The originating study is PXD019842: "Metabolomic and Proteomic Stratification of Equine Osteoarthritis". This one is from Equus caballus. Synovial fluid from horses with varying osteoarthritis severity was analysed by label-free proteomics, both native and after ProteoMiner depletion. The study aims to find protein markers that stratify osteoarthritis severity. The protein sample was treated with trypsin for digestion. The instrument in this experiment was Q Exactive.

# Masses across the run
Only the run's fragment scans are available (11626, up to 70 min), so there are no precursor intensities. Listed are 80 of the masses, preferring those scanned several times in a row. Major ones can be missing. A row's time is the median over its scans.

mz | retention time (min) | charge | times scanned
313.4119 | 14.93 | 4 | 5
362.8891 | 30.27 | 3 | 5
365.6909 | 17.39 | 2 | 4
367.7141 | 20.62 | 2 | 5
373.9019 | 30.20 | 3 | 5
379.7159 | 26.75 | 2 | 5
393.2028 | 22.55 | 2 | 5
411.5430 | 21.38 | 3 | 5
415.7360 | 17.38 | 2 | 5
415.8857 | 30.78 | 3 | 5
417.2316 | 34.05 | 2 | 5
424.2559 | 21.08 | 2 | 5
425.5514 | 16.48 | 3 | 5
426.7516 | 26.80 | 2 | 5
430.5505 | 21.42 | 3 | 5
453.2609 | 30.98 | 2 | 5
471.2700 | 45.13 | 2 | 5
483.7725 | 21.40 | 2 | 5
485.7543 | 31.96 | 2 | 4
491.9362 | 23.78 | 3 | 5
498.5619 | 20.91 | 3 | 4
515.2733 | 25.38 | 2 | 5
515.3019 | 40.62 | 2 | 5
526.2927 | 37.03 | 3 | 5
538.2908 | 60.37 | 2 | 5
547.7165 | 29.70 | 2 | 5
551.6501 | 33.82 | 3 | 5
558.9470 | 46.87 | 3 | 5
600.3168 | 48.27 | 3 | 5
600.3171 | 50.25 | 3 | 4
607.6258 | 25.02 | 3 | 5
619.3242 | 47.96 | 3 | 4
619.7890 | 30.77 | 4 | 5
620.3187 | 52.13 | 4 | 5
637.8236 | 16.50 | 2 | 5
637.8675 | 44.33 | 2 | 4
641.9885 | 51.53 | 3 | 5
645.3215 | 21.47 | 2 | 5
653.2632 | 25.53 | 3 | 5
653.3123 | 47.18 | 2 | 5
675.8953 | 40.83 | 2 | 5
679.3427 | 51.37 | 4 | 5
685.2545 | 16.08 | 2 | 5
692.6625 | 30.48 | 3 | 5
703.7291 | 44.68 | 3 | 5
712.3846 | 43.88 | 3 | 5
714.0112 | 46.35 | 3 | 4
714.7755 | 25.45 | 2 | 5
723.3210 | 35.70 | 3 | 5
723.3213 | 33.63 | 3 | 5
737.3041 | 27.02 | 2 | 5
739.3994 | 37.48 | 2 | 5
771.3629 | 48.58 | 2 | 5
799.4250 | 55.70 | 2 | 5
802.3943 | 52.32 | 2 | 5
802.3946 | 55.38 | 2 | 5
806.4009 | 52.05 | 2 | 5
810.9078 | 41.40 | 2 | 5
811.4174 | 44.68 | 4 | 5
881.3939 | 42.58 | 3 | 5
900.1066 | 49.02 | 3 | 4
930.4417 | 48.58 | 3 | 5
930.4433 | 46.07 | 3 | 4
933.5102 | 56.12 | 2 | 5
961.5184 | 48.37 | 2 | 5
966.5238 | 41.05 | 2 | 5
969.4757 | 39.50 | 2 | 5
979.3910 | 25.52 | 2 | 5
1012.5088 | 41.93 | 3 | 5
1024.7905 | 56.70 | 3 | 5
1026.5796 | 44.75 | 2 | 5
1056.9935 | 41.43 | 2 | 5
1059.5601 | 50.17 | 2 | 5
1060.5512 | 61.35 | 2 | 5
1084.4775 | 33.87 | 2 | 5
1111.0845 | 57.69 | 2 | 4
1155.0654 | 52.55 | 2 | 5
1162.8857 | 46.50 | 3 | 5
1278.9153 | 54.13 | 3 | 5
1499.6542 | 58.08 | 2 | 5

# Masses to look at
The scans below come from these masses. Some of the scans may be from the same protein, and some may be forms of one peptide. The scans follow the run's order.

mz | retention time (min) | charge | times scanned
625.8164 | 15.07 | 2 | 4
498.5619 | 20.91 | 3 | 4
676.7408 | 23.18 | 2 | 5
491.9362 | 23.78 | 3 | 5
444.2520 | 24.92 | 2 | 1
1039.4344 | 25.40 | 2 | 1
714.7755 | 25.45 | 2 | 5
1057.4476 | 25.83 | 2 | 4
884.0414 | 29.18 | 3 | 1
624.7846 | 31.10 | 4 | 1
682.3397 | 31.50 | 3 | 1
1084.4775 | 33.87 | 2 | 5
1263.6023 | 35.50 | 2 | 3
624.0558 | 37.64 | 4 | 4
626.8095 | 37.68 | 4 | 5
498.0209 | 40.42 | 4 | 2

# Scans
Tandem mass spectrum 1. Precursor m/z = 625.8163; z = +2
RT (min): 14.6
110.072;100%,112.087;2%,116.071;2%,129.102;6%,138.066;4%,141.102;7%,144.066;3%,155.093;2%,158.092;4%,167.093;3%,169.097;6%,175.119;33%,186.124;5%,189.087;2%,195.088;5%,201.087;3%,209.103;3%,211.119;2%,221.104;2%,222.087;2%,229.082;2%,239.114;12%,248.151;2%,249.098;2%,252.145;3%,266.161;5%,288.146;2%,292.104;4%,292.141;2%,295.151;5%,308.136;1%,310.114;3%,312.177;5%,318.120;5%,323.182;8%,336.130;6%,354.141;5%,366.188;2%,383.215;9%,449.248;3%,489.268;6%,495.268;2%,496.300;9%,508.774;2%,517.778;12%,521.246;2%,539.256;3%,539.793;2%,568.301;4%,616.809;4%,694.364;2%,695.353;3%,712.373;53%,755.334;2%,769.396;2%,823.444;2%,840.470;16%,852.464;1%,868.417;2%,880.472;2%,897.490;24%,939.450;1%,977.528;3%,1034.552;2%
Labelled peaks: 175.119 -> y1 +R; 312.177 -> y2 +H; 383.215 -> y3 +A; 496.300 -> y4 +I; 712.373 -> y6 +SE; 897.490 -> y7 +K[Carbamidomethyl]; 449.248 -> y7²⁺; 1034.552 -> y8 +H; 517.778 -> y8²⁺; 568.301 -> y9²⁺ +T; 354.141 -> b3 +DTH; 539.256 -> b4 +K[Carbamidomethyl]; 755.334 -> b6 +SE; 868.417 -> b7 +I; 939.450 -> b8 +A; 158.092 -> y1-NH3; 295.151 -> y2-NH3; 366.188 -> y3-NH3; 694.364 -> y6-H2O; 695.353 -> y6-NH3; 508.774 -> y8-H2O²⁺; 336.130 -> b3-H2O; 521.246 -> b4-H2O; 189.087 -> a2; 616.809 -> precursor-H2O²⁺; 209.103 -> internal-AH; 211.119 -> internal-TH-CO; 221.104 -> internal-TH-H2O; 239.114 -> internal-TH; 323.182 -> internal-HK[Carbamidomethyl]; 110.072 -> H immonium; 112.087 -> R-NH3 immonium
Peptide candidates:
#1 DTHK[Carbamidomethyl]SEIAHR, 75%
#2 something else, 25%
Source protein: Albumin (ALB, P35747), if the peptide is right

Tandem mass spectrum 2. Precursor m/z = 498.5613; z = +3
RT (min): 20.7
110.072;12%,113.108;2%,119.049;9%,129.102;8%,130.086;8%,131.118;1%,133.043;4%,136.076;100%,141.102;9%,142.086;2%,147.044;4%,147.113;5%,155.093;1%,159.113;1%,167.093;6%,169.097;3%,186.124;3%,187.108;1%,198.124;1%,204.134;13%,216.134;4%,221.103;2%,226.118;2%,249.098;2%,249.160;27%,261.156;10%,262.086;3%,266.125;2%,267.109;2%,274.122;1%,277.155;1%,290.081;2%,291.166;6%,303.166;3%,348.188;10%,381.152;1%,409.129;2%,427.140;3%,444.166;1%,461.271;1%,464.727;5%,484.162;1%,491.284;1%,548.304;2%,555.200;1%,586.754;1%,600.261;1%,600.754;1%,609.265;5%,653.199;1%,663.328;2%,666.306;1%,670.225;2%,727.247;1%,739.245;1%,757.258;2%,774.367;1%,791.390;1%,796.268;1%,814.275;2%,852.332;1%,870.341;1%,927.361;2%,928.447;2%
Labelled peaks: 147.113 -> y1 +K; 204.134 -> y2 +G; 291.166 -> y3 +S; 491.284 -> y5 +SI; 663.328 -> y6 +D[Carbamidomethyl]; 791.390 -> y7 +Q; 928.447 -> y8 +H; 464.727 -> y8²⁺; 609.265 -> y10²⁺ +C[Carbamidomethyl]E; 277.155 -> b2 +YI; 129.102 -> y1-H2O; 130.086 -> y1-NH3; 186.124 -> y2-H2O; 187.108 -> y2-NH3; 774.367 -> y7-NH3; 600.261 -> y10-H2O²⁺; 600.754 -> y10-NH3²⁺; 249.160 -> a2; 249.098 -> internal-EH-H2O; 262.086 -> internal-C[Carbamidomethyl]E-CO; 266.125 -> internal-HQ; 267.109 -> internal-EH; 274.122 -> internal-IC[Carbamidomethyl]; 290.081 -> internal-C[Carbamidomethyl]E; 409.129 -> internal-C[Carbamidomethyl]EH-H2O; 427.140 -> internal-C[Carbamidomethyl]EH; 555.200 -> internal-C[Carbamidomethyl]EHQ; 110.072 -> H immonium; 133.043 -> C(cam) immonium; 136.076 -> Y immonium
Peptide candidates:
#1 YIC[Carbamidomethyl]EHQD[Carbamidomethyl]SISGK, 35%
#2 YIC[Carbamidomethyl]EHQDSISGK[Carbamidomethyl], 10%
#3 something else, 55%
Positional isomers that this scan does not fully resolve.
Source protein: Albumin (ALB, P35747), if the peptide is right

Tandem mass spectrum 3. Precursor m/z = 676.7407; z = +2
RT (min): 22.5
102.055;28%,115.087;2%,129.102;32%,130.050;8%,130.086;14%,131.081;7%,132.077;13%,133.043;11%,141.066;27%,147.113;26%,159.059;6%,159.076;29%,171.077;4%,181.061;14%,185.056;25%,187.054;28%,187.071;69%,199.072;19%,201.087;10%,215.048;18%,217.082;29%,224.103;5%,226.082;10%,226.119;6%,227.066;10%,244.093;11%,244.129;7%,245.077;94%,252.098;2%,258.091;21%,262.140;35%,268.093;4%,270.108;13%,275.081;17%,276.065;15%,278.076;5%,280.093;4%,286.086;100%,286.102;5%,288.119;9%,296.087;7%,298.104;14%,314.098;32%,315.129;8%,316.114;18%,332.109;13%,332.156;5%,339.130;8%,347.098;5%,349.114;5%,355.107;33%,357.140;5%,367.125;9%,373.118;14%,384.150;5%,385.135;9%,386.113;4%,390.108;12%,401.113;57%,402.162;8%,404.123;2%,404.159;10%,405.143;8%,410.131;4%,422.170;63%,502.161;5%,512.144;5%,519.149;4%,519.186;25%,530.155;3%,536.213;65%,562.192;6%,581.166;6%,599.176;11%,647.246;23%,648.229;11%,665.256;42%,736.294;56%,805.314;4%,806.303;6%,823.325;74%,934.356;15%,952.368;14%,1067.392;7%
Labelled peaks: 147.113 -> y1 +K; 262.140 -> y2 +D; 422.170 -> y3 +C[Carbamidomethyl]; 536.213 -> y4 +N; 665.256 -> y5 +E; 736.294 -> y6 +A; 823.325 -> y7 +S; 952.368 -> y8 +E; 1067.392 -> y9 +D; 215.048 -> b2 +C[Pyro-carbamidomethyl]A; 286.086 -> b3 +A; 401.113 -> b4 +D; 530.155 -> b5 +E; 129.102 -> y1-H2O; 130.086 -> y1-NH3; 244.129 -> y2-H2O; 404.159 -> y3-H2O; 405.143 -> y3-NH3; 519.186 -> y4-NH3; 647.246 -> y5-H2O; 648.229 -> y5-NH3; 805.314 -> y7-H2O; 806.303 -> y7-NH3; 934.356 -> y8-H2O; 512.144 -> b5-H2O; 599.176 -> b6-H2O; 187.054 -> a2; 258.091 -> a3; 373.118 -> a4; 502.161 -> a5; 131.081 -> internal-SA-CO; 141.066 -> internal-SA-H2O; 159.076 -> internal-SA; 187.071 -> internal-AD; 199.072 -> internal-ES-H2O; 201.087 -> internal-AE; 217.082 -> internal-ES; 226.082 -> internal-EN-H2O; 227.066 -> internal-DE-H2O; 244.093 -> internal-EN; 245.077 -> internal-DE; 270.108 -> internal-ESA-H2O; 275.081 -> internal-NC[Carbamidomethyl]; 276.065 -> internal-C[Carbamidomethyl]D; 288.119 -> internal-ESA; 298.104 -> internal-ADE-H2O; 314.098 -> internal-DES-H2O; 315.129 -> internal-AEN; 316.114 -> internal-ADE; 332.109 -> internal-DES; 386.113 -> internal-ENC[Carbamidomethyl]-H2O; 390.108 -> internal-NC[Carbamidomethyl]D; 402.162 -> internal-SAEN; 404.123 -> internal-ENC[Carbamidomethyl]; 519.149 -> internal-ENC[Carbamidomethyl]D; 102.055 -> E immonium; 133.043 -> C(cam) immonium
Peptide candidates:
#1 C[Pyro-carbamidomethyl]AADESAENC[Carbamidomethyl]DK, 75%
#2 something else, 25%
Source protein: Albumin (ALB, P35747), if the peptide is right

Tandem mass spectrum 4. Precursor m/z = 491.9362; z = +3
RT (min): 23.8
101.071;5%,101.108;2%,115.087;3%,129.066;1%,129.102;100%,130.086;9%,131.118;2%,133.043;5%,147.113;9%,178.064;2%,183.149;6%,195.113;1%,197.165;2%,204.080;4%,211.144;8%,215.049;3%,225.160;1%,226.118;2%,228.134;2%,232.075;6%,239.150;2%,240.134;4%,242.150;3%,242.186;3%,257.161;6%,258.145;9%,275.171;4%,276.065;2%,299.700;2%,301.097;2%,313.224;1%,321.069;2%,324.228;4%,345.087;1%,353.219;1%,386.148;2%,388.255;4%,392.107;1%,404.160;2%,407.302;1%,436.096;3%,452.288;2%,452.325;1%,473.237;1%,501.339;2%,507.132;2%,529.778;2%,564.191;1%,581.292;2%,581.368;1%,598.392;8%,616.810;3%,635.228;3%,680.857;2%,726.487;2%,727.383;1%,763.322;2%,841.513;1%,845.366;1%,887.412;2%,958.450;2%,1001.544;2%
Labelled peaks: 147.113 -> y1 +K; 275.171 -> y2 +Q; 388.255 -> y3 +L; 501.339 -> y4 +L; 598.392 -> y5 +P; 299.700 -> y5²⁺; 726.487 -> y6 +K; 841.513 -> y7 +D; 1001.544 -> y8 +C[Carbamidomethyl]; 581.292 -> y9²⁺ +C[Carbamidomethyl]; 616.810 -> y10²⁺ +A; 680.857 -> y11²⁺ +K; 242.186 -> b2 +LK; 313.224 -> b3 +A; 129.102 -> y1-H2O; 130.086 -> y1-NH3; 257.161 -> y2-H2O; 258.145 -> y2-NH3; 581.368 -> y5-NH3; 225.160 -> b2-NH3; 324.228 -> internal-PLL; 392.107 -> internal-AC[Carbamidomethyl]C[Carbamidomethyl]; 404.160 -> internal-C[Carbamidomethyl]DK; 436.096 -> internal-C[Carbamidomethyl]C[Carbamidomethyl]D; 452.288 -> internal-PLLQ; 452.325 -> internal-KPLL; 507.132 -> internal-AC[Carbamidomethyl]C[Carbamidomethyl]D; 564.191 -> internal-C[Carbamidomethyl]C[Carbamidomethyl]DK; 101.071 -> Q immonium; 101.108 -> K immonium; 133.043 -> C(cam) immonium
Peptide candidates:
#1 LKAC[Carbamidomethyl]C[Carbamidomethyl]DKPLLQK, 99%
Source protein: Albumin (ALB, P35747)

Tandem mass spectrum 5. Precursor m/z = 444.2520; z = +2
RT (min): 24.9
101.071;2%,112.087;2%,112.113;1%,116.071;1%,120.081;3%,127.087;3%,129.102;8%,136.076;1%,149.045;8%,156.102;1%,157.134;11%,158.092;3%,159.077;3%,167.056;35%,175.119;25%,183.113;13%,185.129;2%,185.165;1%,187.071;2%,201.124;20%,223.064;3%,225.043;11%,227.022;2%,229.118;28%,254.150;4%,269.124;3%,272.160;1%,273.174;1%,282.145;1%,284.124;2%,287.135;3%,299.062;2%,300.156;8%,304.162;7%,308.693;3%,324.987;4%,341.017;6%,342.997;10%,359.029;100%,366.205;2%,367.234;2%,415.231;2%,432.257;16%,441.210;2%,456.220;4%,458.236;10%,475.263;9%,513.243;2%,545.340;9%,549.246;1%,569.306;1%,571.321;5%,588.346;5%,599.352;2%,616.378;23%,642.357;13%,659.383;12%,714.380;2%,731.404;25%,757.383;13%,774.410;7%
Labelled peaks: 175.119 -> y1 +R; 304.162 -> y2 +E; 475.263 -> y3 +K[Carbamyl]; 588.346 -> y4 +L; 659.383 -> y5 +A; 774.410 -> y6 +D; 229.118 -> b2 +LD; 300.156 -> b3 +A; 158.092 -> y1-NH3; 287.135 -> y2-NH3; 458.236 -> y3-NH3; 571.321 -> y4-NH3; 642.357 -> y5-NH3; 757.383 -> y6-NH3; 282.145 -> b3-H2O; 201.124 -> a2; 272.160 -> a3; 112.087 -> R-NH3 immonium
Peptide candidates:
#1 LDALK[Carbamyl]ER, 85%
#2 something else, 15%
Source protein: Albumin (ALB, P35747)

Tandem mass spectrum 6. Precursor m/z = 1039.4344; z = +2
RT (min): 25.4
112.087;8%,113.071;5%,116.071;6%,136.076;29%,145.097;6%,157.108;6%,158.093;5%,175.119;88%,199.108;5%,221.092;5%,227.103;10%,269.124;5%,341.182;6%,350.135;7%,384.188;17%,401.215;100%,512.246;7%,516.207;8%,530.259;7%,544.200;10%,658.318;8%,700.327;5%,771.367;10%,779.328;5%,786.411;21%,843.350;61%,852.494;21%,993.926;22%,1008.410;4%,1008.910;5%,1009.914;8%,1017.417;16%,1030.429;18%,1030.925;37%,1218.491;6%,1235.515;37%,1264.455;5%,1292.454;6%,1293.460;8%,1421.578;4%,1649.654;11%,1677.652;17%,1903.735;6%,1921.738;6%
Labelled peaks: 175.119 -> y1 +R; 401.215 -> y3 +PE; 530.259 -> y4 +E; 658.318 -> y5 +Q; 786.411 -> y6 +K; 1235.515 -> y9 +C[Carbamidomethyl]C[Carbamidomethyl]E; 1421.578 -> y11 +AD; 544.200 -> b5; 843.350 -> b8 +LAD; 1292.454 -> b11 +C[Carbamidomethyl]C[Carbamidomethyl]E; 1677.652 -> b14 +KQE; 1903.735 -> b16 +PE; 157.108 -> y1-H2O; 158.093 -> y1-NH3; 384.188 -> y3-NH3; 512.246 -> y4-H2O; 1218.491 -> y9-NH3; 145.097 -> a2; 516.207 -> a5; 1264.455 -> a11; 1649.654 -> a14; 1030.429 -> precursor-H2O²⁺; 1030.925 -> precursor-NH3²⁺; 199.108 -> internal-EP-CO; 221.092 -> internal-YG; 227.103 -> internal-EP; 112.087 -> R-NH3 immonium; 136.076 -> Y immonium; 1293.460 -> b11 isotope
Peptide candidates:
#1 ATYGELADC[Carbamidomethyl]C[Carbamidomethyl]EKQEPER, carrying a sodium ion in place of a proton (+21.982 Da) at an undetermined site, 90%
Source protein: Albumin (ALB, P35747)

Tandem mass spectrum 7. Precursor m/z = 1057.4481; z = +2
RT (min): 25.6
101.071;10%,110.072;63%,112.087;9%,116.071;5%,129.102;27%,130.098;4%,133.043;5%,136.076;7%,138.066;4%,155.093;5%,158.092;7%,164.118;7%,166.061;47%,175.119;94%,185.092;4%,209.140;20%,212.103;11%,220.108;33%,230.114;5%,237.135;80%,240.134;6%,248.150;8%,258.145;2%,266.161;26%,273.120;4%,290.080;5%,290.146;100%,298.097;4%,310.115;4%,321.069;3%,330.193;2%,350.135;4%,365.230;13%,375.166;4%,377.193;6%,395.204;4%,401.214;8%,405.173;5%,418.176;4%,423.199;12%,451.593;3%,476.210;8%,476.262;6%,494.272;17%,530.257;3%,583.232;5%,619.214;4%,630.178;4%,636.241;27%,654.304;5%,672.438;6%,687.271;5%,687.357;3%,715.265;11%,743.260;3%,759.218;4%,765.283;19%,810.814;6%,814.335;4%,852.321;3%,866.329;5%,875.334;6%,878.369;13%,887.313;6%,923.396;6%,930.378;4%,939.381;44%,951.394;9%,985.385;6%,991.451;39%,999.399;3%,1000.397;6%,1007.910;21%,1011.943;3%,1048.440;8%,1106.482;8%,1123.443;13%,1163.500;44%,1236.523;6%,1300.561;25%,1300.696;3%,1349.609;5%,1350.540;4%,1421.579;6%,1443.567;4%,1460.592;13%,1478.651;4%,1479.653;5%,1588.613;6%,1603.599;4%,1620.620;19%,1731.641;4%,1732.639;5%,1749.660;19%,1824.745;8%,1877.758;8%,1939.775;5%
Labelled peaks: 175.119 -> y1 +R; 290.146 -> y2 +D; 405.173 -> y3 +D; 476.210 -> y4 +A; 636.241 -> y5 +C[Carbamidomethyl]; 765.283 -> y6 +E; 878.369 -> y7 +L; 991.451 -> y8 +L; 1106.482 -> y9 +D; 1163.500 -> y10 +G; 1300.561 -> y11 +H; 1460.592 -> y12 +C[Carbamidomethyl]; 1620.620 -> y13 +C[Carbamidomethyl]; 810.814 -> y13²⁺; 1749.660 -> y14 +E; 875.334 -> y14²⁺; 1877.758 -> y15 +K; 939.381 -> y15²⁺; 1007.910 -> y16²⁺ +H; 237.135 -> b2 +VH; 365.230 -> b3 +K; 494.272 -> b4 +E; 654.304 -> b5 +C[Carbamidomethyl]; 814.335 -> b6 +C[Carbamidomethyl]; 951.394 -> b7 +H; 1123.443 -> b9 +GD; 1236.523 -> b10 +L; 1349.609 -> b11 +L; 1478.651 -> b12 +E; 1824.745 -> b15 +C[Carbamidomethyl]AD; 1939.775 -> b16 +D; 158.092 -> y1-NH3; 273.120 -> y2-NH3; 619.214 -> y5-NH3; 1443.567 -> y12-NH3; 1603.599 -> y13-NH3; 1731.641 -> y14-H2O; 1732.639 -> y14-NH3; 866.329 -> y14-H2O²⁺; 930.378 -> y15-H2O²⁺; 999.399 -> y16-NH3²⁺; 476.262 -> b4-H2O; 209.140 -> a2; 923.396 -> a7; 1048.440 -> precursor-H2O²⁺; 240.134 -> internal-KE-H2O; 258.145 -> internal-KE; 266.161 -> internal-HK; 290.080 -> internal-EC[Carbamidomethyl]; 298.097 -> internal-C[Carbamidomethyl]H; 310.115 -> internal-HGD; 321.069 -> internal-C[Carbamidomethyl]C[Carbamidomethyl]; 377.193 -> internal-HKE-H2O; 395.204 -> internal-HKE; 418.176 -> internal-KEC[Carbamidomethyl]; 423.199 -> internal-HGDL; 110.072 -> H immonium; 112.087 -> R-NH3 immonium; 133.043 -> C(cam) immonium; 1479.653 -> b12 isotope
Peptide candidates:
#1 VHKEC[Carbamidomethyl]C[Carbamidomethyl]HGDLLEC[Carbamidomethyl]ADDR, 99%
Source protein: Albumin (ALB, P35747)

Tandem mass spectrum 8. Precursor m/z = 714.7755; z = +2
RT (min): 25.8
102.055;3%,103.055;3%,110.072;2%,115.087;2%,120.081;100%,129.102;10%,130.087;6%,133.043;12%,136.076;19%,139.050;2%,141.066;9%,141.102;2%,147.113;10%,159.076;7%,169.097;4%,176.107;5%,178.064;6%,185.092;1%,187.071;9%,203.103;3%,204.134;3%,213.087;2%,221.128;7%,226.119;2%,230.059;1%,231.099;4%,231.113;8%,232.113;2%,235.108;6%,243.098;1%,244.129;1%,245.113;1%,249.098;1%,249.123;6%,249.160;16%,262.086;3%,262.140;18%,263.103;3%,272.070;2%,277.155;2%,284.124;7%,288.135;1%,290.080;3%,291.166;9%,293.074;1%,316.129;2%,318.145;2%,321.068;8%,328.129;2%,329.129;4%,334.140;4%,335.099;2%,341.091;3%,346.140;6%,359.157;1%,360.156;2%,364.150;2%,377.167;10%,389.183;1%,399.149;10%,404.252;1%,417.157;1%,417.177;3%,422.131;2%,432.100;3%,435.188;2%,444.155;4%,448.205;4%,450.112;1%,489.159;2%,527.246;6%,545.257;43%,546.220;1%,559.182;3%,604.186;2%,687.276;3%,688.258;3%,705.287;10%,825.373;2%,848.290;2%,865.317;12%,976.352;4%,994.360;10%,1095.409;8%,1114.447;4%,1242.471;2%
Labelled peaks: 147.113 -> y1 +K; 262.140 -> y2 +D; 377.167 -> y3 +D; 448.205 -> y4 +A; 545.257 -> y5 +P; 705.287 -> y6 +C[Carbamidomethyl]; 865.317 -> y7 +C[Carbamidomethyl]; 994.360 -> y8 +E; 1095.409 -> y9 +T; 1242.471 -> y10 +F; 187.071 -> b2 +AD; 334.140 -> b3 +F; 435.188 -> b4 +T; 129.102 -> y1-H2O; 130.087 -> y1-NH3; 244.129 -> y2-H2O; 245.113 -> y2-NH3; 359.157 -> y3-H2O; 527.246 -> y5-H2O; 687.276 -> y6-H2O; 688.258 -> y6-NH3; 848.290 -> y7-NH3; 976.352 -> y8-H2O; 316.129 -> b3-H2O; 417.177 -> b4-H2O; 546.220 -> b5-H2O; 159.076 -> a2; 141.102 -> internal-PA-CO; 169.097 -> internal-PA; 203.103 -> internal-TE-CO; 213.087 -> internal-TE-H2O; 221.128 -> internal-FT-CO; 231.099 -> internal-TE; 231.113 -> internal-FT-H2O; 235.108 -> internal-DF-CO; 249.123 -> internal-FT; 262.086 -> internal-EC[Carbamidomethyl]-CO; 263.103 -> internal-DF; 272.070 -> internal-EC[Carbamidomethyl]-H2O; 284.124 -> internal-PAD; 290.080 -> internal-EC[Carbamidomethyl]; 293.074 -> internal-C[Carbamidomethyl]C[Carbamidomethyl]-CO; 321.068 -> internal-C[Carbamidomethyl]C[Carbamidomethyl]; 329.129 -> internal-C[Carbamidomethyl]PA; 346.140 -> internal-DFT-H2O; 364.150 -> internal-DFT; 399.149 -> internal-PADD; 432.100 -> internal-EC[Carbamidomethyl]C[Carbamidomethyl]-H2O; 444.155 -> internal-C[Carbamidomethyl]PAD; 450.112 -> internal-EC[Carbamidomethyl]C[Carbamidomethyl]; 489.159 -> internal-C[Carbamidomethyl]C[Carbamidomethyl]PA; 102.055 -> E immonium; 120.081 -> F immonium; 133.043 -> C(cam) immonium
Peptide candidates:
#1 ADFTEC[Carbamidomethyl]C[Carbamidomethyl]PADDK, 99%
Source protein: Albumin (ALB, P35747)

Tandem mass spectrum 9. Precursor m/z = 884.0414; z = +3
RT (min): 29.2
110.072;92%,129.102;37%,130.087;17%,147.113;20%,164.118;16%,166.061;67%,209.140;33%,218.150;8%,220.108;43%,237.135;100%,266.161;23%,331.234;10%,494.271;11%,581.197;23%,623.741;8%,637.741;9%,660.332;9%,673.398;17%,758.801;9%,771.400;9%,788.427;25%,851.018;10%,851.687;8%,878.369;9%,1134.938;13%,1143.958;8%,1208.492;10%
Labelled peaks: 147.113 -> y1 +K; 218.150 -> y2 +A; 331.234 -> y3 +L; 673.398 -> y6 +RAD; 788.427 -> y7 +D; 851.018 -> y21³⁺; 237.135 -> b2 +VH; 494.271 -> b4 +KE; 581.197 -> b9²⁺; 637.741 -> b10²⁺ +L; 758.801 -> b12²⁺ +LE; 129.102 -> y1-H2O; 130.087 -> y1-NH3; 771.400 -> y7-NH3; 1134.938 -> y19-NH3²⁺; 209.140 -> a2; 878.369 -> precursor-NH3³⁺; 266.161 -> internal-HK; 110.072 -> H immonium
Peptide candidates:
#1 VHKEC[Carbamidomethyl]C[Carbamidomethyl]HGDLLEC[Carbamidomethyl]ADDRADLAK with a calcium ion in place of two protons (+37.947 Da) (unlocalised), 40%
#2 something else, 60%
Source protein: Albumin (ALB, P35747), if the peptide is right

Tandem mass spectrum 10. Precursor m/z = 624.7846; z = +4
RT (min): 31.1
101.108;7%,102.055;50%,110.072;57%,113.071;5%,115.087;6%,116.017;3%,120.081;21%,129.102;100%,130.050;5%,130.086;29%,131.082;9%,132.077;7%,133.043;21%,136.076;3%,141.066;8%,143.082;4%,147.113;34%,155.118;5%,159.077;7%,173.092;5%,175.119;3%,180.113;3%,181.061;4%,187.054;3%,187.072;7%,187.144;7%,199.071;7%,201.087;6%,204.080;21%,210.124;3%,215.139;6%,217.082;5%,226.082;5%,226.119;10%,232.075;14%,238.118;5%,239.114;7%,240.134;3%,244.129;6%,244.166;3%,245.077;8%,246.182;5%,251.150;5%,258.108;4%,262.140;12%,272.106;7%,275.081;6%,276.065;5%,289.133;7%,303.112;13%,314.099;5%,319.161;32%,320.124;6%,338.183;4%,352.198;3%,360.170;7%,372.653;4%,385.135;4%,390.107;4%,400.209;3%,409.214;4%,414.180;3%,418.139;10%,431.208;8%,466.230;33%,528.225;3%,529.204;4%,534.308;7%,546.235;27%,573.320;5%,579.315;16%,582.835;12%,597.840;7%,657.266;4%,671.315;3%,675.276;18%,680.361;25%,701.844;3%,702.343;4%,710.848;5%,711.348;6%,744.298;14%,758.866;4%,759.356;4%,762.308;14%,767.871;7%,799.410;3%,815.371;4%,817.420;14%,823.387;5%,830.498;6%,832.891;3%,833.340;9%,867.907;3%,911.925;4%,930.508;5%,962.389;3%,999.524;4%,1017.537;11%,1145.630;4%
Labelled peaks: 147.113 -> y1 +K; 262.140 -> y2 +D; 319.161 -> y3 +G; 466.230 -> y4 +F; 579.315 -> y5 +L; 680.361 -> y6 +T; 817.420 -> y7 +H; 409.214 -> y7²⁺; 930.508 -> y8 +L; 1017.537 -> y9 +S; 1145.630 -> y10 +K; 573.320 -> y10²⁺; 710.848 -> y12²⁺ +C[Carbamidomethyl]D; 767.871 -> y13²⁺ +N; 867.907 -> y15²⁺ +AE; 289.133 -> b2 +KC[Carbamidomethyl]; 360.170 -> b3 +A; 431.208 -> b4 +A; 546.235 -> b5 +D; 675.276 -> b6 +E; 762.308 -> b7 +S; 833.340 -> b8 +A; 962.389 -> b9 +E; 129.102 -> y1-H2O; 130.086 -> y1-NH3; 244.129 -> y2-H2O; 799.410 -> y7-H2O; 400.209 -> y7-H2O²⁺; 999.524 -> y9-H2O; 701.844 -> y12-H2O²⁺; 758.866 -> y13-H2O²⁺; 759.356 -> y13-NH3²⁺; 823.387 -> y14-H2O²⁺; 272.106 -> b2-NH3; 414.180 -> b4-NH3; 528.225 -> b5-H2O; 529.204 -> b5-NH3; 657.266 -> b6-H2O; 744.298 -> b7-H2O; 372.653 -> b7-H2O²⁺; 101.108 -> a1; 115.087 -> internal-AA-CO; 131.082 -> internal-SA-CO; 141.066 -> internal-SA-H2O; 143.082 -> internal-AA; 159.077 -> internal-SA; 173.092 -> internal-AE-CO; 187.072 -> internal-AD; 187.144 -> internal-TL-CO; 199.071 -> internal-ES-H2O; 201.087 -> internal-AE; 204.080 -> internal-C[Carbamidomethyl]A-CO; 215.139 -> internal-TL; 217.082 -> internal-ES; 232.075 -> internal-C[Carbamidomethyl]A; 239.114 -> internal-HT; 245.077 -> internal-DE; 251.150 -> internal-LH; 258.108 -> internal-AAD; 275.081 -> internal-NC[Carbamidomethyl]; 276.065 -> internal-C[Carbamidomethyl]D; 303.112 -> internal-C[Carbamidomethyl]AA; 320.124 -> internal-FGD; 338.183 -> internal-SLH; 352.198 -> internal-LHT; 390.107 -> internal-NC[Carbamidomethyl]D; 418.139 -> internal-C[Carbamidomethyl]AAD; 102.055 -> E immonium; 110.072 -> H immonium; 120.081 -> F immonium; 133.043 -> C(cam) immonium; 702.343 -> y12-H2O²⁺ isotope; 711.348 -> y12²⁺ isotope
Peptide candidates:
#1 KC[Carbamidomethyl]AADESAENC[Carbamidomethyl]DKSLHTLFGDK, 99%
Source protein: Albumin (ALB, P35747)

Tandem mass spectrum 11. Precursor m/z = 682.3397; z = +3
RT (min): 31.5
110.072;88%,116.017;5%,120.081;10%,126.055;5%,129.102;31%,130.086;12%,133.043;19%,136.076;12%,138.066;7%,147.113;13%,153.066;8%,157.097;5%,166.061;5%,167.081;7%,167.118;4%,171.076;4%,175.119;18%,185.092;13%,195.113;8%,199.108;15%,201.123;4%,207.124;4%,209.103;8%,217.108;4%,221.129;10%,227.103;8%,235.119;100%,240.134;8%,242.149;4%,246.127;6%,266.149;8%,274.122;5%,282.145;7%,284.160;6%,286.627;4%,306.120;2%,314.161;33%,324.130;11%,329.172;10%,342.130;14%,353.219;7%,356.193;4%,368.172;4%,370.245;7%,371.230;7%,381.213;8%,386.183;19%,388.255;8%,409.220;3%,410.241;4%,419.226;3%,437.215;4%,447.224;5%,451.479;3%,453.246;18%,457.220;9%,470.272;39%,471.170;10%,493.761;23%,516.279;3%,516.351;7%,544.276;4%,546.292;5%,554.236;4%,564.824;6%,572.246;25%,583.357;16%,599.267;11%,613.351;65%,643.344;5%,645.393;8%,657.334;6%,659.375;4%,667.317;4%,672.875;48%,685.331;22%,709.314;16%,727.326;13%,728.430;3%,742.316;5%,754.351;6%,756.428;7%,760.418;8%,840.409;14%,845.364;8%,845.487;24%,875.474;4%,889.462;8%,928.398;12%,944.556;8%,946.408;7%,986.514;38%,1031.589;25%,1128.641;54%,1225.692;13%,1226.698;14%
Labelled peaks: 147.113 -> y1 +K; 388.255 -> y3 +QI; 516.351 -> y4 +K; 645.393 -> y5 +E; 760.418 -> y6 +D; 889.462 -> y7 +E; 986.514 -> y8 +P; 493.761 -> y8²⁺; 386.183 -> b3 +TFH; 457.220 -> b4 +A; 572.246 -> b5 +D; 286.627 -> b5²⁺; 685.331 -> b6 +I; 845.364 -> b7 +C[Carbamidomethyl]; 946.408 -> b8 +T; 129.102 -> y1-H2O; 130.086 -> y1-NH3; 370.245 -> y3-H2O; 371.230 -> y3-NH3; 368.172 -> b3-H2O; 554.236 -> b5-H2O; 667.317 -> b6-H2O; 928.398 -> b8-H2O; 221.129 -> a2; 657.334 -> a6; 324.130 -> internal-HAD; 342.130 -> internal-PED; 437.215 -> internal-HADI; 471.170 -> internal-PEDE; 599.267 -> internal-PEDEK; 727.326 -> internal-PEDEKQ; 110.072 -> H immonium; 120.081 -> F immonium; 133.043 -> C(cam) immonium
Peptide candidates:
#1 TFHADIC[Carbamidomethyl]TLPEDEKQIK, 99%
Source protein: Albumin (ALB, P35747)

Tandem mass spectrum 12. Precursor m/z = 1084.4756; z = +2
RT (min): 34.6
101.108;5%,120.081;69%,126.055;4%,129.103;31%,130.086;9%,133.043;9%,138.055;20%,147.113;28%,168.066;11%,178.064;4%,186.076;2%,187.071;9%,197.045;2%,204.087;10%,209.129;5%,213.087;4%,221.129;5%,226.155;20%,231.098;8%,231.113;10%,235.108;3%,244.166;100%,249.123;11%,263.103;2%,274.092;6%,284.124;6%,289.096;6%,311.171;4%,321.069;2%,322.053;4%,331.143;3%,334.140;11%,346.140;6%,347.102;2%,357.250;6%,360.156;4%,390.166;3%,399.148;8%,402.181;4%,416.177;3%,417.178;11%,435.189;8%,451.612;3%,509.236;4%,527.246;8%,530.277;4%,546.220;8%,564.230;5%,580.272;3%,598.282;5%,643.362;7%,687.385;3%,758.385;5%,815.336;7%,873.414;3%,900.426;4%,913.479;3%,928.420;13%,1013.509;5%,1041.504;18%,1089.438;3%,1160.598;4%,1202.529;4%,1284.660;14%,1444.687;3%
Relative to scan 8, this peptide measures about 739.40 Da heavier. Shared peaks include scan 8's b2, b3, b4 and y1. Moved by the same mass: scan 8's y5 to 1284.660 (y12 here), y6 to 1444.687 (y13 here).
Labelled peaks: 147.113 -> y1 +K; 244.166 -> y2 +P; 357.250 -> y3 +I; 687.385 -> y6 +GC[Carbamidomethyl]L; 1284.660 -> y12; 1444.687 -> y13 +C[Carbamidomethyl]; 187.071 -> b2 +AD; 334.140 -> b3 +F; 435.189 -> b4 +T; 564.230 -> b5 +E; 129.103 -> y1-H2O; 130.086 -> y1-NH3; 226.155 -> y2-H2O; 417.178 -> b4-H2O; 546.220 -> b5-H2O; 213.087 -> internal-TE-H2O; 221.129 -> internal-FT-CO; 231.098 -> internal-TE; 231.113 -> internal-FT-H2O; 235.108 -> internal-DF-CO; 249.123 -> internal-FT; 263.103 -> internal-DF; 284.124 -> internal-PAD; 289.096 -> internal-AGC[Carbamidomethyl]; 321.069 -> internal-C[Carbamidomethyl]C[Carbamidomethyl]; 331.143 -> internal-GC[Carbamidomethyl]L; 399.148 -> internal-PADD; 402.181 -> internal-AGC[Carbamidomethyl]L; 527.246 -> internal-PADDK; 598.282 -> internal-PADDKA; 101.108 -> K immonium; 120.081 -> F immonium; 133.043 -> C(cam) immonium
Peptide candidates:
#1 ADFTEC[Carbamidomethyl]C[Carbamidomethyl]PADDKAGC[Carbamidomethyl]LIPK, 99%
Source protein: a variant or close relative of Albumin (ALB, P35747)

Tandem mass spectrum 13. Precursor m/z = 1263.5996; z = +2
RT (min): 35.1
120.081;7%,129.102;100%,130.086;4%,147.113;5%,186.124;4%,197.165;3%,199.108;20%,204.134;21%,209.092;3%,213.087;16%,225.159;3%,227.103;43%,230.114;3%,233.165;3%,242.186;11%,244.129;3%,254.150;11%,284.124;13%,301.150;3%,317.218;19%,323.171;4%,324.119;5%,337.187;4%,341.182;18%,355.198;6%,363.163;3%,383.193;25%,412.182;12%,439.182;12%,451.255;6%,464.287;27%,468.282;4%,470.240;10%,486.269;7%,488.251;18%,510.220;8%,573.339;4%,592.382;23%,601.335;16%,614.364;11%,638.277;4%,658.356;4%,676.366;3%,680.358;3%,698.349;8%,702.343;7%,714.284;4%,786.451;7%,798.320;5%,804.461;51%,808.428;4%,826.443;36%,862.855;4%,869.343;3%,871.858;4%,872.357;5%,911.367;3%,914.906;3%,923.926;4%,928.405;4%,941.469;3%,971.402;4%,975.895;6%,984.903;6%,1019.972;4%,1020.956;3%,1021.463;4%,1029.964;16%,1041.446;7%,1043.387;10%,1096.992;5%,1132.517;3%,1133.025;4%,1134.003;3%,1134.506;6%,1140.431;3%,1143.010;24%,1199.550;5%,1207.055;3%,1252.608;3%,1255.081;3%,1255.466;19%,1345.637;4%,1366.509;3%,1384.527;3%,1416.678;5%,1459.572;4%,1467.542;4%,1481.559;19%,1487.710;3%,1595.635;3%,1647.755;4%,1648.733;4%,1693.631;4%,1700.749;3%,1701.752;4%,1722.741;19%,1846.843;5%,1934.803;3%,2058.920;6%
Labelled peaks: 147.113 -> y1 +K; 204.134 -> y2 +G; 317.218 -> y3 +L; 464.287 -> y4 +F; 592.382 -> y5 +K; 804.461 -> y7 +PD; 1345.637 -> y11; 1416.678 -> y12 +A; 1487.710 -> y13 +A; 1647.755 -> y14 +C[Carbamidomethyl]; 1846.843 -> y16 +AQ; 923.926 -> y16²⁺; 2058.920 -> y18 +PD; 1029.964 -> y18²⁺; 1143.010 -> y20²⁺ +PE; 1207.055 -> y21²⁺ +K; 242.186 -> b2 +LK; 468.282 -> b4 +PE; 680.358 -> b6 +PD; 1722.741 -> b15; 1934.803 -> b17 +PD; 129.102 -> y1-H2O; 130.086 -> y1-NH3; 186.124 -> y2-H2O; 786.451 -> y7-H2O; 1020.956 -> y18-H2O²⁺; 1134.003 -> y20-H2O²⁺; 1134.506 -> y20-NH3²⁺; 225.159 -> b2-NH3; 451.255 -> b4-NH3; 1255.081 -> precursor-NH3²⁺; 284.124 -> internal-PDA; 337.187 -> internal-KPE-H2O; 341.182 -> internal-PDK; 355.198 -> internal-KPE; 412.182 -> internal-PDAQ; 439.182 -> internal-PEPD; 488.251 -> internal-PDKF; 510.220 -> internal-PEPDA; 601.335 -> internal-PDKFL; 638.277 -> internal-PEPDAQ; 658.356 -> internal-PDKFLG; 120.081 -> F immonium; 1021.463 -> y18-H2O²⁺ isotope
Peptide candidates:
#1 LKPEPDAQC[Carbamidomethyl]AAFQEDPDKFLGK, carrying a sodium ion in place of a proton (+21.982 Da) at an undetermined site, 90%
Source protein: Albumin (ALB, P35747)

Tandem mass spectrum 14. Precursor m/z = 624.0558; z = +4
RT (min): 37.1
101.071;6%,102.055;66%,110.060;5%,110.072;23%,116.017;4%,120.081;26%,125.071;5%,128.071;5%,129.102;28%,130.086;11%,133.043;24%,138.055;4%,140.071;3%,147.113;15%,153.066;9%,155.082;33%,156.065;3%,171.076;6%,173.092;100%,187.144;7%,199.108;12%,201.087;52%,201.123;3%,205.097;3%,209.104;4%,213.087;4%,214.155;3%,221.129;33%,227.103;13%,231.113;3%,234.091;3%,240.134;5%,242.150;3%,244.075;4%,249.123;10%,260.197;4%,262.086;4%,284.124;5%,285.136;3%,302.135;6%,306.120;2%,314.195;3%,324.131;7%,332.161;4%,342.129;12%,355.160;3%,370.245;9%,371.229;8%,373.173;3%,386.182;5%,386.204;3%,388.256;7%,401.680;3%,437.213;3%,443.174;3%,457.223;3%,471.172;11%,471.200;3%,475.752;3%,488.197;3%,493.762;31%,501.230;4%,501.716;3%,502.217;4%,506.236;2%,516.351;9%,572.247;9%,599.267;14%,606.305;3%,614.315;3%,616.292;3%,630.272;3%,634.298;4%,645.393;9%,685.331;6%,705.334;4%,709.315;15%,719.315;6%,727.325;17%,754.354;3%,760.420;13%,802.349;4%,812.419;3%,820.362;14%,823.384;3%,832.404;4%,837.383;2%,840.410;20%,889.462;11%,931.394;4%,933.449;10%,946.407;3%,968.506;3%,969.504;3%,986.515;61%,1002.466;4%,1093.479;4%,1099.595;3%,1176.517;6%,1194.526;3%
Against scan 11, this peptide measures about 448.20 Da heavier. Recurring here: that scan's y1, y3, y4, y5, y6, y7, y8 and y8²⁺.
Labelled peaks: 147.113 -> y1 +K; 260.197 -> y2 +I; 388.256 -> y3 +Q; 516.351 -> y4 +K; 645.393 -> y5 +E; 760.420 -> y6 +D; 889.462 -> y7 +E; 986.515 -> y8 +P; 493.762 -> y8²⁺; 1099.595 -> y9 +L; 201.087 -> b2 +AE; 302.135 -> b3 +T; 754.354 -> b13²⁺; 129.102 -> y1-H2O; 130.086 -> y1-NH3; 370.245 -> y3-H2O; 371.229 -> y3-NH3; 314.195 -> y5-H2O²⁺; 968.506 -> y8-H2O; 284.124 -> b3-H2O; 501.716 -> b9-H2O²⁺; 173.092 -> a2; 199.108 -> internal-PE-CO; 209.104 -> internal-HA; 214.155 -> internal-QI-CO; 221.129 -> internal-TF-CO; 227.103 -> internal-PE; 231.113 -> internal-TF-H2O; 234.091 -> internal-C[Carbamidomethyl]T-CO; 242.150 -> internal-QI; 244.075 -> internal-C[Carbamidomethyl]T-H2O; 249.123 -> internal-TF; 262.086 -> internal-C[Carbamidomethyl]T; 285.136 -> internal-FH; 324.131 -> internal-HAD; 342.129 -> internal-PED; 355.160 -> internal-DEK-H2O; 373.173 -> internal-DEK; 386.182 -> internal-TFH; 386.204 -> internal-EKQ; 437.213 -> internal-HADI; 457.223 -> internal-TFHA; 471.172 -> internal-PEDE; 471.200 -> internal-FHAD; 501.230 -> internal-DEKQ; 502.217 -> internal-EDEK; 599.267 -> internal-PEDEK; 727.325 -> internal-PEDEKQ; 101.071 -> Q immonium; 102.055 -> E immonium; 110.072 -> H immonium; 120.081 -> F immonium; 133.043 -> C(cam) immonium
Peptide candidates:
#1 AETFTFHADIC[Carbamidomethyl]TLPEDEKQIK, 99%
Source protein: Albumin (ALB, P35747)

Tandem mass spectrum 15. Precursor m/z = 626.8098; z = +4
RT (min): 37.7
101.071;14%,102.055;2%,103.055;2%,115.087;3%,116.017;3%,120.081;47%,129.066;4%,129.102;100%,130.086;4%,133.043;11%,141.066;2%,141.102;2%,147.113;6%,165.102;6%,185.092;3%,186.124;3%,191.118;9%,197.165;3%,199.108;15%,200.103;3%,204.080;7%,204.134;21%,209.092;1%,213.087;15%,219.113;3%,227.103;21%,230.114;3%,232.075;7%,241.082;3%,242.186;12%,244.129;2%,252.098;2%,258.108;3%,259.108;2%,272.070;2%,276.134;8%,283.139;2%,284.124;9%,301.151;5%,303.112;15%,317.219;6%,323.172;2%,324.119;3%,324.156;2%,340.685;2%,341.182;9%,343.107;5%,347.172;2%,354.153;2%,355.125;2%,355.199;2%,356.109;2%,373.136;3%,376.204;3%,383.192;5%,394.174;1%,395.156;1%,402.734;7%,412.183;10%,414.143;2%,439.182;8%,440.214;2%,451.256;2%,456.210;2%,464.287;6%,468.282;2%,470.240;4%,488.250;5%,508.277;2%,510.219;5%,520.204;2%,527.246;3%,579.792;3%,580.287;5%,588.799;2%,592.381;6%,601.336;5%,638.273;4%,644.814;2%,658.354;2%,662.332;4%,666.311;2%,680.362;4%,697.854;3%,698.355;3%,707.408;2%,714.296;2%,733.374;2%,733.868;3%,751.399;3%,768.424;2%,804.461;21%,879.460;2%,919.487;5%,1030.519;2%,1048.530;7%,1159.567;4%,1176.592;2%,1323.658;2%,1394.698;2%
Compared with scan 13, the neutral mass is about 21.97 Da lighter. Shared peaks include scan 13's b4, b6, y1, y2, y3, y4, y5 and y7. Moved by the same mass: scan 13's y11 to 1323.658, y12 to 1394.698.
Labelled peaks: 147.113 -> y1 +K; 204.134 -> y2 +G; 317.219 -> y3 +L; 464.287 -> y4 +F; 592.381 -> y5 +K; 707.408 -> y6 +D; 804.461 -> y7 +P; 402.734 -> y7²⁺; 919.487 -> y8 +D; 1048.530 -> y9 +E; 1176.592 -> y10 +Q; 588.799 -> y10²⁺; 1323.658 -> y11 +F; 662.332 -> y11²⁺; 1394.698 -> y12 +A; 697.854 -> y12²⁺; 733.374 -> y13²⁺ +A; 242.186 -> b2 +LK; 468.282 -> b4 +PE; 680.362 -> b6 +PD; 340.685 -> b6²⁺; 751.399 -> b7 +A; 376.204 -> b7²⁺; 879.460 -> b8 +Q; 129.102 -> y1-H2O; 130.086 -> y1-NH3; 186.124 -> y2-H2O; 1030.519 -> y9-H2O; 1159.567 -> y10-NH3; 579.792 -> y10-H2O²⁺; 580.287 -> y10-NH3²⁺; 451.256 -> b4-NH3; 284.124 -> internal-PDA; 303.112 -> internal-C[Carbamidomethyl]AA; 324.156 -> internal-PEP; 341.182 -> internal-PDK; 347.172 -> internal-AFQ; 355.125 -> internal-QED-H2O; 355.199 -> internal-KPE; 373.136 -> internal-QED; 412.183 -> internal-PDAQ; 439.182 -> internal-PEPD; 456.210 -> internal-DPDK; 488.250 -> internal-PDKF; 510.219 -> internal-PEPDA; 520.204 -> internal-FQED; 601.336 -> internal-PDKFL; 658.354 -> internal-PDKFLG; 101.071 -> Q immonium; 102.055 -> E immonium; 120.081 -> F immonium; 133.043 -> C(cam) immonium; 698.355 -> y12²⁺ isotope
Peptide candidates:
#1 LKPEPDAQC[Carbamidomethyl]AAFQEDPDKFLGK, 99%
Source protein: Albumin (ALB, P35747)

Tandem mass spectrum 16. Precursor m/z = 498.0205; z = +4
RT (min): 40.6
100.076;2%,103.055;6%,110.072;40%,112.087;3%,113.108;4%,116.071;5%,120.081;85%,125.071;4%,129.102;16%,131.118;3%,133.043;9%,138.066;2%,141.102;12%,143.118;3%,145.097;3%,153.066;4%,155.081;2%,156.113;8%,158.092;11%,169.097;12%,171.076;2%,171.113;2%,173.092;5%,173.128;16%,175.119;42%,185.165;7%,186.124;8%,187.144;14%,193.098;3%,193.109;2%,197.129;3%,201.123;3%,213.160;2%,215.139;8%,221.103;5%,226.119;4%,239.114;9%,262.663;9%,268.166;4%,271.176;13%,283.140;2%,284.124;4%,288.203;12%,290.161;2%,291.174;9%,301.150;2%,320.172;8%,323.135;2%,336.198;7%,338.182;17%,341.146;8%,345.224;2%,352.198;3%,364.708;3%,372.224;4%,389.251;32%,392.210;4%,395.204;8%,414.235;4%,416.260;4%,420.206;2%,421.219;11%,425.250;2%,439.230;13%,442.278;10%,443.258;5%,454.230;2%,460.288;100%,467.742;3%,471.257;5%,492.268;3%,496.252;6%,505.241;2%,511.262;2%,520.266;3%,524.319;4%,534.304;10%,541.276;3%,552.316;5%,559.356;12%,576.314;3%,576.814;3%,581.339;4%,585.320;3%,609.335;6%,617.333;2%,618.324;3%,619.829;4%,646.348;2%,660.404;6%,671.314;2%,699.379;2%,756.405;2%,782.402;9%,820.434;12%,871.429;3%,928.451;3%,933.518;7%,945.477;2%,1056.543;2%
Labelled peaks: 175.119 -> y1 +R; 288.203 -> y2 +L; 389.251 -> y3 +T; 460.288 -> y4 +A; 559.356 -> y5 +V; 660.404 -> y6 +T; 820.434 -> y7 +C[Carbamidomethyl]; 933.518 -> y8 +L; 617.333 -> y10²⁺ +DK[Carbamidomethyl]; 201.123 -> b2 +SL; 338.182 -> b3 +H; 439.230 -> b4 +T; 552.316 -> b5 +L; 699.379 -> b6 +F; 756.405 -> b7 +G; 871.429 -> b8 +D; 1056.543 -> b9 +K[Carbamidomethyl]; 585.320 -> b10²⁺ +L; 158.092 -> y1-NH3; 271.176 -> y2-NH3; 372.224 -> y3-NH3; 186.124 -> y3-H2O²⁺; 442.278 -> y4-H2O; 443.258 -> y4-NH3; 320.172 -> b3-H2O; 421.219 -> b4-H2O; 534.304 -> b5-H2O; 520.266 -> b9-NH3²⁺; 576.314 -> b10-H2O²⁺; 173.128 -> a2; 524.319 -> a5; 143.118 -> internal-VA-CO; 145.097 -> internal-AT-CO; 155.081 -> internal-AT-H2O; 171.113 -> internal-VA; 173.092 -> internal-AT; 187.144 -> internal-TL-CO; 197.129 -> internal-TL-H2O; 215.139 -> internal-TL; 221.103 -> internal-HT-H2O; 239.114 -> internal-HT; 301.150 -> internal-DK[Carbamidomethyl]; 352.198 -> internal-LHT; 414.235 -> internal-DK[Carbamidomethyl]L; 471.257 -> internal-GDK[Carbamidomethyl]L; 505.241 -> internal-FGDK[Carbamidomethyl]; 110.072 -> H immonium; 112.087 -> R-NH3 immonium; 120.081 -> F immonium; 133.043 -> C(cam) immonium; 576.814 -> b10-H2O²⁺ isotope
Peptide candidates:
#1 SLHTLFGDK[Carbamidomethyl]LC[Carbamidomethyl]TVATLR, 55%
#2 SLHTLFGD[Carbamidomethyl]KLC[Carbamidomethyl]TVATLR, 20%
#3 something else, 25%
Positional isomers that this scan does not fully resolve.
Source protein: Albumin (ALB, P35747), if the peptide is right

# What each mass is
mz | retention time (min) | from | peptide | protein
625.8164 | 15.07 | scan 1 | DTHK[Carbamidomethyl]SEIAHR (uncertain) | ALB, if the peptide is right
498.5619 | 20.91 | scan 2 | YIC[Carbamidomethyl]EHQD[Carbamidomethyl]SISGK (only a guess) | ALB, if the peptide is right
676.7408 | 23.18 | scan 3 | C[Pyro-carbamidomethyl]AADESAENC[Carbamidomethyl]DK (uncertain) | ALB, if the peptide is right
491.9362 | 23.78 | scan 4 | LKAC[Carbamidomethyl]C[Carbamidomethyl]DKPLLQK | ALB
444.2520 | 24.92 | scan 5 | LDALK[Carbamyl]ER | ALB
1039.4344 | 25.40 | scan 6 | ATYGELADC[Carbamidomethyl]C[Carbamidomethyl]EKQEPER with a sodium ion in place of a proton (+21.982 Da); the site is not settled | ALB
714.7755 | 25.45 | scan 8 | ADFTEC[Carbamidomethyl]C[Carbamidomethyl]PADDK | ALB
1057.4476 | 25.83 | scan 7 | VHKEC[Carbamidomethyl]C[Carbamidomethyl]HGDLLEC[Carbamidomethyl]ADDR | ALB
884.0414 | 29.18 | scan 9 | VHKEC[Carbamidomethyl]C[Carbamidomethyl]HGDLLEC[Carbamidomethyl]ADDRADLAK with a calcium ion in place of two protons (+37.947 Da); the site is not settled (only a guess) | ALB, if the peptide is right
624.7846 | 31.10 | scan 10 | KC[Carbamidomethyl]AADESAENC[Carbamidomethyl]DKSLHTLFGDK | ALB
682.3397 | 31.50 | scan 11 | TFHADIC[Carbamidomethyl]TLPEDEKQIK | ALB
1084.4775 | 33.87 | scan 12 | ADFTEC[Carbamidomethyl]C[Carbamidomethyl]PADDKAGC[Carbamidomethyl]LIPK | a variant or close relative of ALB
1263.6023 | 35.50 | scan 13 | LKPEPDAQC[Carbamidomethyl]AAFQEDPDKFLGK, carrying a sodium ion in place of a proton (+21.982 Da) at an undetermined site | ALB
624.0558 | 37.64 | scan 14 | AETFTFHADIC[Carbamidomethyl]TLPEDEKQIK | ALB
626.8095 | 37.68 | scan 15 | LKPEPDAQC[Carbamidomethyl]AAFQEDPDKFLGK | ALB
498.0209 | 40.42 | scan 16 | SLHTLFGDK[Carbamidomethyl]LC[Carbamidomethyl]TVATLR (uncertain) | ALB, if the peptide is right

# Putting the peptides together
- Scans 4, 5, 6, 7, 8, 10, 11, 12, 13, 14 and 15: 10 peptides of Albumin (ALB, P35747) or of its close relatives. Scans 1, 2, 3, 9 and 16 may belong here too.